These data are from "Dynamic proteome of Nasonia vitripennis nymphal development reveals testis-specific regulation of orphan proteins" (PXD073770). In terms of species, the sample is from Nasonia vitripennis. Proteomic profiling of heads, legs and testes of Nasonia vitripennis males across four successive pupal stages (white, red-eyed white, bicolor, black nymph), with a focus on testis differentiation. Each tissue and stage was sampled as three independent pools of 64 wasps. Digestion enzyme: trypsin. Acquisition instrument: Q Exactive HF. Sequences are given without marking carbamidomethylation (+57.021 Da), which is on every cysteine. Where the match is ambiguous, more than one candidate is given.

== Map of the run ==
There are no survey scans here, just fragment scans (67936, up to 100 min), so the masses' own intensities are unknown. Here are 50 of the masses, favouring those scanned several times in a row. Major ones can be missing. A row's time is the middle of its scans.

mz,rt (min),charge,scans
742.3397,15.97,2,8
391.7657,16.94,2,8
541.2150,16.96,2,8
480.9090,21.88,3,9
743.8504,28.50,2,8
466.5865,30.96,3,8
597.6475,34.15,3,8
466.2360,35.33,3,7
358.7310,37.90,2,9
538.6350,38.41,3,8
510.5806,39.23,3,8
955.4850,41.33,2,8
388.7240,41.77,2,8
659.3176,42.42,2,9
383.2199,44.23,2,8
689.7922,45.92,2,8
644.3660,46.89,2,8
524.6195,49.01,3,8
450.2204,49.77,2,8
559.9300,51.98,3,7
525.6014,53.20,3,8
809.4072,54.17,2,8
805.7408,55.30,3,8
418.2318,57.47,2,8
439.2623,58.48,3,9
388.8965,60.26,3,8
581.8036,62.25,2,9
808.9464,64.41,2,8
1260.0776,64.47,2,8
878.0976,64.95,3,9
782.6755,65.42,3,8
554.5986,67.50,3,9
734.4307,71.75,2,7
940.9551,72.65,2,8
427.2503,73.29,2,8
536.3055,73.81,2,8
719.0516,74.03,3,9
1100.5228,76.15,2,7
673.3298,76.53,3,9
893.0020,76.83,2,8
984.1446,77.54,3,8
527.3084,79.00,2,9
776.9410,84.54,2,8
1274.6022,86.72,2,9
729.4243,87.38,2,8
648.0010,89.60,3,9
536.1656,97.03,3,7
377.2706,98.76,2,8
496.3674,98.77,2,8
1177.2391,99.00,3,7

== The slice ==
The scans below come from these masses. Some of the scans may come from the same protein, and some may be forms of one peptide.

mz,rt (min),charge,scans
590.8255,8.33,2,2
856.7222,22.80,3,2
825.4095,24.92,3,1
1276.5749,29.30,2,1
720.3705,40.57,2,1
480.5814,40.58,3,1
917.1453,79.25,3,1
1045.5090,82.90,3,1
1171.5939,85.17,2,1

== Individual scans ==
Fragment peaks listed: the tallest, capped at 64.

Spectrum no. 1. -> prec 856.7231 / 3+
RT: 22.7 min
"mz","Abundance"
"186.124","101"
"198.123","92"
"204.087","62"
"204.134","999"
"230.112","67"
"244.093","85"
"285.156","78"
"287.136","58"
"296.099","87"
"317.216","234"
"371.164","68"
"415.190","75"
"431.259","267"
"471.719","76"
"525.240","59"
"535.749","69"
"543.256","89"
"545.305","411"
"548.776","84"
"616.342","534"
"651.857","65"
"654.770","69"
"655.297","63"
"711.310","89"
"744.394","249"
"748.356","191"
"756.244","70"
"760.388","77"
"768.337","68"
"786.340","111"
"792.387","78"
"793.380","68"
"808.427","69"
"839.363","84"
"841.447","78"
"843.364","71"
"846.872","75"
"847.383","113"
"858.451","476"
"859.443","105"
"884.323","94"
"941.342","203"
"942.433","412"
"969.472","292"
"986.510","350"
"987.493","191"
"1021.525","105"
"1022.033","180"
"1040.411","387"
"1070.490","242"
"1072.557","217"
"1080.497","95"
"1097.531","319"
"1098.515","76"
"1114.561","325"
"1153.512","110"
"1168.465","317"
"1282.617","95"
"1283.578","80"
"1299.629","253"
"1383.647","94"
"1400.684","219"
Proposed peptide: KS[Phospho]PTM[Oxidation]DQGVQTGQQQNQANNIGK [95%]
Source protein: Uncharacterized protein (100121988, A0A7M7ISY5)
Interpreted peaks: y2-H2O at 186.124 | b2-H3PO4 at 198.123 | y2 at 204.134 | internal QT at 230.112 | internal DQ at 244.093 | internal QGV at 285.156 | internal QTG at 287.136 | b2 at 296.099 | y3 at 317.216 | internal QQN at 371.164 | internal QTGQ at 415.190 | y4 at 431.259 | b9-H3PO4^2+ at 471.719 | b10-H3PO4^2+ at 535.749 | b5-H3PO4 at 543.256 | y5 at 545.305 | y6 at 616.342 | b12-H2O^2+ at 654.770 | y7 at 744.394 | b7-H3PO4 at 786.340 | b8-H3PO4 at 843.364 | y8 at 858.451 | b7 at 884.323 | b8 at 941.342 | b9-H3PO4 at 942.433 | y9-NH3 at 969.472 | y9 at 986.510 | b9 at 1040.411 | b10-H3PO4 at 1070.490 | y10-NH3 at 1097.531 | y10 at 1114.561 | b10 at 1168.465 | y12-NH3 at 1282.617 | y12 at 1299.629 | y13-NH3 at 1383.647 | y13 at 1400.684

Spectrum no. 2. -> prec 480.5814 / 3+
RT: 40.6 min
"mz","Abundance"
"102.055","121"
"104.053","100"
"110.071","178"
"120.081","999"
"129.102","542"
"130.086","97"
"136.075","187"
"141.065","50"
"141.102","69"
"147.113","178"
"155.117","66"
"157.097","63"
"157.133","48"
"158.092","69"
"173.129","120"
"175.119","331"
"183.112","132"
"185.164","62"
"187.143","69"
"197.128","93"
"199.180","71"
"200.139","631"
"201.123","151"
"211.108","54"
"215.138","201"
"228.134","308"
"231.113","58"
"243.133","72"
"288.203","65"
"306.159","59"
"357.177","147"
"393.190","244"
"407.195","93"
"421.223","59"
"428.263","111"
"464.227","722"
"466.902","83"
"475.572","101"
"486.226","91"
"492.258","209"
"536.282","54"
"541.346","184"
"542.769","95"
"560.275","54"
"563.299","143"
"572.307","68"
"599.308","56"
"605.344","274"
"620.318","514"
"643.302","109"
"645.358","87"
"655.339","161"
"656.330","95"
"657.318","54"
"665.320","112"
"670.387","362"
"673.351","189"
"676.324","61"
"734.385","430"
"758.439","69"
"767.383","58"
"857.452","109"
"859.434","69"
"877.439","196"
Proposed peptide: KLNSETFGVASMR [99%]
Source protein: Uncharacterized protein (100121988, A0A7M7ISY5)
Interpreted peaks: Imm-E at 102.055 | Imm-M at 104.053 | Imm-F at 120.081 | y1-NH3 at 158.092 | y1 at 175.119 | internal GVA at 228.134 | y2 at 306.159 | y3 at 393.190 | y4 at 464.227 | y5 at 563.299 | b5 at 572.307 | y6 at 620.318 | a6 at 645.358 | b6-H2O at 655.339 | b6 at 673.351 | y7 at 767.383 | b8-H2O at 859.434 | b8 at 877.439

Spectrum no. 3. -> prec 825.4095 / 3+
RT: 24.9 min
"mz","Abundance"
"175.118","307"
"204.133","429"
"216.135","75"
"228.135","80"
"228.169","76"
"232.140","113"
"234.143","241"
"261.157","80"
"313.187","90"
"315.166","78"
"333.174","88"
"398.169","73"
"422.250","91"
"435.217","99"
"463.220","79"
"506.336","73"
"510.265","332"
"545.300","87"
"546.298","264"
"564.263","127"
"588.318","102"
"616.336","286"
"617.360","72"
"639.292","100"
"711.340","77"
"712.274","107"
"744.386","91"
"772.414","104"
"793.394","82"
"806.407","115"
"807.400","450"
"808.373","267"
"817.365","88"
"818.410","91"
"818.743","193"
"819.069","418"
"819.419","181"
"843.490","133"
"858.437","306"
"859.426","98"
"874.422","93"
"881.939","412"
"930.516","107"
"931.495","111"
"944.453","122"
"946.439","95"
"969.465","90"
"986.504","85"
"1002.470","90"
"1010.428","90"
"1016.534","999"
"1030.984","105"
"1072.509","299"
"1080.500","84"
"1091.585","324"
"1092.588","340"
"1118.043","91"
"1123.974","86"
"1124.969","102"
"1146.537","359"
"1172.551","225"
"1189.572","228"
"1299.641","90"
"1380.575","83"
Proposed peptide: KSPTMDQGVQTGQQQNQANNIGK with an M+2 precursor [98%]
Source protein: Uncharacterized protein (100121988, A0A7M7ISY5)
Interpreted peaks: y2 at 204.133 | b2 at 216.135 | b3 at 313.187 | y5 at 545.300 | y6 at 616.336 | y7 at 744.386 | parent-H2O^3+ at 818.743 | parent-NH3^3+ at 819.069 | y8 at 858.437 | b9 at 944.453 | y9-NH3 at 969.465 | y9 at 986.504 | b10 at 1072.509 | y20^2+ at 1080.500 | y22^2+ at 1172.551 | y12 at 1299.641

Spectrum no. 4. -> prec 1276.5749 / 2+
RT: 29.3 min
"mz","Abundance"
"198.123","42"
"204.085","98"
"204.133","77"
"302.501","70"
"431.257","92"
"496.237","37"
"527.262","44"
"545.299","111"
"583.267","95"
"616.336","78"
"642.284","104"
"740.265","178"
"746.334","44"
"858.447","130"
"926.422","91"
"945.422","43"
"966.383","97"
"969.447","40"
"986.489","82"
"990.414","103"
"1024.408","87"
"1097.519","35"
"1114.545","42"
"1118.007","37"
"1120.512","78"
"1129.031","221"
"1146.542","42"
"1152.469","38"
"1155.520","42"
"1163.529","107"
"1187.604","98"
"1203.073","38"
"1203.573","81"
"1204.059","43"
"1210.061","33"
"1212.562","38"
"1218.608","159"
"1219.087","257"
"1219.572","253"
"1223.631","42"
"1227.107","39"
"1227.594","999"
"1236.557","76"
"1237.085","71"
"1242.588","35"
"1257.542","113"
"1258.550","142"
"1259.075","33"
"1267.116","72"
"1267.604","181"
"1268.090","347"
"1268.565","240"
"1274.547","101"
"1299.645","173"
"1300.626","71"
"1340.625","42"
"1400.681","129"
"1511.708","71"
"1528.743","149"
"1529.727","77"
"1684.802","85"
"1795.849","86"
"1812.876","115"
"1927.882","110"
Against scan 1, the neutral mass is about 16.01 Da lighter. Shared peaks include that scan's y4, y5, y6, y8, y9, y10, y12 and y13. Moved by the same mass: that scan's b9 to 1024.408, b10 to 1152.469.
Proposed peptide: KS[Phospho]PTMDQGVQTGQQQNQANNIGK [95%]
Source protein: Uncharacterized protein (100121988, A0A7M7ISY5)
Interpreted peaks: b2-H3PO4 at 198.123 | y2 at 204.133 | y4 at 431.257 | b5-H3PO4 at 527.262 | y5 at 545.299 | y6 at 616.336 | b6-H3PO4 at 642.284 | b6 at 740.265 | y8 at 858.447 | b9-H3PO4 at 926.422 | y9 at 986.489 | b9 at 1024.408 | y10-NH3 at 1097.519 | y10 at 1114.545 | y21-NH3^2+ at 1120.512 | y21^2+ at 1129.031 | b10 at 1152.469 | b11-H3PO4 at 1155.520 | y22-H3PO4^2+ at 1163.529 | b12-H3PO4 at 1212.562 | parent-H3PO4^2+ at 1227.594 | y11 at 1242.588 | parent-NH3^2+ at 1268.090 | y12 at 1299.645 | b13-H3PO4 at 1340.625 | y13 at 1400.681 | y14-NH3 at 1511.708 | y14 at 1528.743 | y16 at 1684.802 | y17-NH3 at 1795.849 | y17 at 1812.876 | y18 at 1927.882

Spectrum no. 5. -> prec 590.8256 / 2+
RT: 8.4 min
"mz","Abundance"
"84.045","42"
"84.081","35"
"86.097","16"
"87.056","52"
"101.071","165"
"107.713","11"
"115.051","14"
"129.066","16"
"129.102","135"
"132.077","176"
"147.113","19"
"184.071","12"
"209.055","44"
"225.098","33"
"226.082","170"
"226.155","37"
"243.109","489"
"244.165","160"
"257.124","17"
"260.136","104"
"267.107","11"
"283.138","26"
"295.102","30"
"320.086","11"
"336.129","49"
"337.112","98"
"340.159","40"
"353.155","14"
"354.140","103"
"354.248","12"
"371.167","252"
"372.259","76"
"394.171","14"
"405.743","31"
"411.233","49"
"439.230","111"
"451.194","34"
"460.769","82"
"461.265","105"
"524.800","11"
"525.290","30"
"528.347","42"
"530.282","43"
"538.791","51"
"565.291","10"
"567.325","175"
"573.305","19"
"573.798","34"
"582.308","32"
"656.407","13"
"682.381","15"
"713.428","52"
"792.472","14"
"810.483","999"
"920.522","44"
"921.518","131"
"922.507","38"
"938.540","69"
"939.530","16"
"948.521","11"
Proposed peptide: NQQPGGAGVKPK [99%]
Source protein: Uncharacterized protein (100121988, A0A7M7ISY5)
Interpreted peaks: Imm-Q-NH3 at 84.045 | Imm-K-NH3 at 84.081 | a1 at 87.056 | Imm-Q at 101.071 | internal GG at 115.051 | internal GA at 129.066 | y1-H2O at 129.102 | y1 at 147.113 | b2-H2O at 225.098 | b2-NH3 at 226.082 | y2-H2O at 226.155 | b2 at 243.109 | y2 at 244.165 | internal QQ at 257.124 | internal QPG at 283.138 | internal QPGG at 340.159 | b3-H2O at 353.155 | b3-NH3 at 354.140 | y3-H2O at 354.248 | b3 at 371.167 | y3 at 372.259 | y9^2+ at 405.743 | internal PGGAGV at 439.230 | b4-NH3 at 451.194 | y10-NH3^2+ at 461.265 | y11-NH3^2+ at 525.290 | y5 at 528.347 | parent-NH3^2+ at 582.308 | y7 at 656.407 | y8 at 713.428 | y9 at 810.483 | y10-NH3 at 921.518 | y10 at 938.540

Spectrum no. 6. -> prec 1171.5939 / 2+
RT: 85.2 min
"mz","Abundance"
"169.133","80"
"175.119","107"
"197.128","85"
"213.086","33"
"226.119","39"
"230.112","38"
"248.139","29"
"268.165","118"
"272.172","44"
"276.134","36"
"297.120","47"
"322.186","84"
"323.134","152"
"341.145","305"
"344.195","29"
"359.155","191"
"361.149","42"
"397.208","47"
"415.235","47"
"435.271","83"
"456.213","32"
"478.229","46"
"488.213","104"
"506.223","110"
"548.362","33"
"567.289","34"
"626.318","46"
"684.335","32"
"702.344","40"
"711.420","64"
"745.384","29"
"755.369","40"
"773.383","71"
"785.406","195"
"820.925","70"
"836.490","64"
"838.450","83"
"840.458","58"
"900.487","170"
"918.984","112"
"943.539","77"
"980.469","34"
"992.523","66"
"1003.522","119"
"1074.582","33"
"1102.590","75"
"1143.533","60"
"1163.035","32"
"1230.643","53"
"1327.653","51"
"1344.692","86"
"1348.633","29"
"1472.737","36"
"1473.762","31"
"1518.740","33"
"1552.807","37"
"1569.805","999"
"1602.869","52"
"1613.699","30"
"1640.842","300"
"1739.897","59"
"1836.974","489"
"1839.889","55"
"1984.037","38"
Proposed peptide: ETQFPVAPQNQVYEYILFR [99%]
Source protein: Uncharacterized protein (100121988, A0A7M7ISY5)
Interpreted peaks: internal PV-CO at 169.133 | y1 at 175.119 | internal PV at 197.128 | b2-H2O at 213.086 | internal PQ at 226.119 | internal TQ at 230.112 | internal QF-CO at 248.139 | internal PVA at 268.165 | internal QF at 276.134 | y2 at 322.186 | b3-H2O at 341.145 | internal FPV at 344.195 | b3 at 359.155 | internal FPVA at 415.235 | y3 at 435.271 | a4 at 478.229 | b4-H2O at 488.213 | b4 at 506.223 | internal PQNQV at 567.289 | b6-H2O at 684.335 | b6 at 702.344 | y5 at 711.420 | a7 at 745.384 | b7-H2O at 755.369 | b7 at 773.383 | y12^2+ at 785.406 | y13^2+ at 820.925 | y6 at 840.458 | y15^2+ at 918.984 | y16^2+ at 992.523 | y7 at 1003.522 | y8 at 1102.590 | y9 at 1230.643 | y10 at 1344.692 | y12 at 1569.805 | y13 at 1640.842 | y14 at 1739.897 | y15 at 1836.974 | y16 at 1984.037

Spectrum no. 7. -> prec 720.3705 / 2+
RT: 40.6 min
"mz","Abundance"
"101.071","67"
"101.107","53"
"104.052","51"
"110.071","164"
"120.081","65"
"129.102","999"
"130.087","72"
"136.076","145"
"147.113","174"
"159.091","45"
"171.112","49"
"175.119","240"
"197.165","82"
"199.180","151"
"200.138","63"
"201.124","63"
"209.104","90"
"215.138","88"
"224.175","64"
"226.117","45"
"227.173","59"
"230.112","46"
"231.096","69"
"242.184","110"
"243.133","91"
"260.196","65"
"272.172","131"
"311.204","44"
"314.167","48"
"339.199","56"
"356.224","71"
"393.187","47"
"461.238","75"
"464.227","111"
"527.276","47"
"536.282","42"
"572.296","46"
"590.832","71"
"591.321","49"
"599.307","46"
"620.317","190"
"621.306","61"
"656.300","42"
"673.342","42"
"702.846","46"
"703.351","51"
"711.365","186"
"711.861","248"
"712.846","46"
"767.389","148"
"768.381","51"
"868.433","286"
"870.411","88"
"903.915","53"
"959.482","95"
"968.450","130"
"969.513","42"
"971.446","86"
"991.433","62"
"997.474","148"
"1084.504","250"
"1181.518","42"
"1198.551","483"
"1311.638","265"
Same neutral mass as scan 2, at another charge and at about the same time. The peaks in common include that scan's b5, b6, y1, y3, y4, y6 and y7.
Proposed peptide: KLNSETFGVASMR [99%]
Source protein: Uncharacterized protein (100121988, A0A7M7ISY5)
Interpreted peaks: a1 at 101.107 | Imm-M at 104.052 | Imm-F at 120.081 | internal VA at 171.112 | y1 at 175.119 | b2-H2O at 224.175 | internal ET at 231.096 | b2 at 242.184 | b3-NH3 at 339.199 | b3 at 356.224 | y3 at 393.187 | y4 at 464.227 | b5 at 572.296 | y6 at 620.317 | b6 at 673.342 | parent-H2O^2+ at 711.365 | parent-NH3^2+ at 711.861 | y7 at 767.389 | y8 at 868.433 | b9-NH3 at 959.482 | y9 at 997.474 | y10 at 1084.504 | y11-NH3 at 1181.518 | y11 at 1198.551 | y12 at 1311.638

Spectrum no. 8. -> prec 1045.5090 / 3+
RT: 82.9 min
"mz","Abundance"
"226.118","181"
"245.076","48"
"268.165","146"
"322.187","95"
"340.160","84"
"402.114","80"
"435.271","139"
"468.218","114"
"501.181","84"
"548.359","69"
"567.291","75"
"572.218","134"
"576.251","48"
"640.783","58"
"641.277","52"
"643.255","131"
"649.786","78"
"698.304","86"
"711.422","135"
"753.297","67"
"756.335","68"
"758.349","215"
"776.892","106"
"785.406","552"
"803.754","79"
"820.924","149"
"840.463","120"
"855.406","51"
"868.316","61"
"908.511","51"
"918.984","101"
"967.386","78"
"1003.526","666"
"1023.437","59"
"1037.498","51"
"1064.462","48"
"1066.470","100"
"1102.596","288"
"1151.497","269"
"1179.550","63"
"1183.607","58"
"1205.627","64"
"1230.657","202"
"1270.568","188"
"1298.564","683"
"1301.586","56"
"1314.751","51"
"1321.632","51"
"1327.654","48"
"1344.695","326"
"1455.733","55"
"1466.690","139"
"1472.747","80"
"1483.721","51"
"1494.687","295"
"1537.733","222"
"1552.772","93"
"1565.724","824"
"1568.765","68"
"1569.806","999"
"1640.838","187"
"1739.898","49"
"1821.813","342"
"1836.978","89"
Compared with scan 6, the neutral mass is about 792.33 Da heavier. The peaks in common include scan 6's y10, y12, y12^2+, y13, y13^2+, y14, y15 and y15^2+. Shifted by that mass: that scan's b3 to 1151.497 (b10 here), b4 to 1298.564 (b11 here), b6 to 1494.687 (b13 here), b7 to 1565.724 (b14 here).
Proposed peptide: SFGTEDRETQFPVAPQNQVYEYILFR [99%]
Source protein: Uncharacterized protein (100121988, A0A7M7ISY5)
Interpreted peaks: internal PQ at 226.118 | internal ED at 245.076 | internal PVA at 268.165 | y2 at 322.187 | internal PQN at 340.160 | y3 at 435.271 | internal PQNQ at 468.218 | y4 at 548.359 | internal PQNQV at 567.291 | b10^2+ at 576.251 | b11-H2O^2+ at 640.783 | b11-NH3^2+ at 641.277 | b11^2+ at 649.786 | b12^2+ at 698.304 | y5 at 711.422 | y12-NH3^2+ at 776.892 | y12^2+ at 785.406 | y13^2+ at 820.924 | y6 at 840.463 | y15^2+ at 918.984 | y7 at 1003.526 | b9 at 1023.437 | y8 at 1102.596 | b10 at 1151.497 | y9 at 1230.657 | a11 at 1270.568 | b11 at 1298.564 | y10-NH3 at 1327.654 | y10 at 1344.695 | y11-NH3 at 1455.733 | a13 at 1466.690 | y11 at 1472.747 | b13 at 1494.687 | a14 at 1537.733 | y12-NH3 at 1552.772 | b14 at 1565.724 | y12 at 1569.806 | y13 at 1640.838 | y14 at 1739.898 | y15 at 1836.978

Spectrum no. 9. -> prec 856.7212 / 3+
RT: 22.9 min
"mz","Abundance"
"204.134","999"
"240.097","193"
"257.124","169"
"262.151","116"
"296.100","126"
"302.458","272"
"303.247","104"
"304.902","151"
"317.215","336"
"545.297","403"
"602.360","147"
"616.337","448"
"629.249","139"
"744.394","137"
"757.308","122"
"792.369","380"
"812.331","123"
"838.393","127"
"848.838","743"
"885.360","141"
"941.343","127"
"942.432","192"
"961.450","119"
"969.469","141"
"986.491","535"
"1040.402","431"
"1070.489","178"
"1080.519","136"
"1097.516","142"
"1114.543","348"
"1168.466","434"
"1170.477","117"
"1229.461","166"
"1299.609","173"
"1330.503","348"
The same precursor as scan 1 and at about the same time. The peaks in common include that scan's y2, y3, y5, y6, y7, y9, y10 and y12.
Proposed peptide: KS[Phospho]PTM[Oxidation]DQGVQTGQQQNQANNIGK [85%] / KSPT[Phospho]M[Oxidation]DQGVQTGQQQNQANNIGK [10%]
The peaks do not settle the modification site.
Source protein: Uncharacterized protein (100121988, A0A7M7ISY5)
Interpreted peaks (best match): y2 at 204.134 | internal QQ at 257.124 | b2 at 296.100 | y3 at 317.215 | y5 at 545.297 | y6 at 616.337 | y7 at 744.394 | b8 at 941.343 | b9-H3PO4 at 942.432 | y9-NH3 at 969.469 | y9 at 986.491 | b9 at 1040.402 | b10-H3PO4 at 1070.489 | y10-NH3 at 1097.516 | y10 at 1114.543 | b10 at 1168.466 | y12 at 1299.609

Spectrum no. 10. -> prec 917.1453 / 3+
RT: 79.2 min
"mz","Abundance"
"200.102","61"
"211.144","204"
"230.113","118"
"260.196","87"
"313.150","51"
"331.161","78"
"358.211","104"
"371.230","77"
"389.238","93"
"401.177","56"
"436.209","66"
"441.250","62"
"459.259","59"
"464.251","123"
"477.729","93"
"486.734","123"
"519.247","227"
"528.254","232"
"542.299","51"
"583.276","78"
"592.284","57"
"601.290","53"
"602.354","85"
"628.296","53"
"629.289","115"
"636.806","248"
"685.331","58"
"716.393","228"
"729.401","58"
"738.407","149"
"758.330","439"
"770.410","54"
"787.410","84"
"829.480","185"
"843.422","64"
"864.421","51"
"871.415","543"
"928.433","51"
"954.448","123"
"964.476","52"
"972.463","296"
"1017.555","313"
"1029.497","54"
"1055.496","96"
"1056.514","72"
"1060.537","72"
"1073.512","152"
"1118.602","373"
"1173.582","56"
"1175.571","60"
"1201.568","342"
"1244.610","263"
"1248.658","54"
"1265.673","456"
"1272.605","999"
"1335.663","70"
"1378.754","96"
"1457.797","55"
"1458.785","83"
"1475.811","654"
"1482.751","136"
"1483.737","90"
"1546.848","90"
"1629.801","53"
Proposed peptide: no reliable match
Several fragments fit a peptide of similar m/z: REDVEEITTQAPIFTTSLNNVEIK (3+), giving y2 at 260.196 | y3 at 389.238 | b3 at 401.177 | y5 at 602.354 | b5 at 629.289 | y6 at 716.393 | b6 at 758.330 | y7 at 829.480 | b7 at 871.415 | b8 at 972.463 | y9 at 1017.555 | b9 at 1073.512 | y10 at 1118.602 | b10 at 1201.568 | y11 at 1265.673 | b11 at 1272.605 | y12 at 1378.754 | y13 at 1475.811 | b13 at 1482.751 | y14 at 1546.848 | b14 at 1629.801

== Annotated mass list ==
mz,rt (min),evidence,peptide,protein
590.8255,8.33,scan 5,NQQPGGAGVKPK,Uncharacterized protein (A0A7M7ISY5)
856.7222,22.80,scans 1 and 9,KS[Phospho]PTM[Oxidation]DQGVQTGQQQNQANNIGK,Uncharacterized protein (A0A7M7ISY5)
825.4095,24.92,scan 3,KSPTMDQGVQTGQQQNQANNIGK with an M+2 precursor,Uncharacterized protein (A0A7M7ISY5)
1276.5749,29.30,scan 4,KS[Phospho]PTMDQGVQTGQQQNQANNIGK,Uncharacterized protein (A0A7M7ISY5)
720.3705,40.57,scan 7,KLNSETFGVASMR,Uncharacterized protein (A0A7M7ISY5)
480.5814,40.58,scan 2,KLNSETFGVASMR,Uncharacterized protein (A0A7M7ISY5)
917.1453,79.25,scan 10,unassigned,-
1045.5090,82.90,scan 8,SFGTEDRETQFPVAPQNQVYEYILFR,Uncharacterized protein (A0A7M7ISY5)
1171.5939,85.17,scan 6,ETQFPVAPQNQVYEYILFR,Uncharacterized protein (A0A7M7ISY5)

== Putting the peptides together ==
- Scans 1, 2, 3, 4, 5, 6, 7, 8 and 9: 5 peptides of Uncharacterized protein (100121988, A0A7M7ISY5). These scans cover residues 43-68, 212-234, 346-357 and 451-463 of its 570 residues.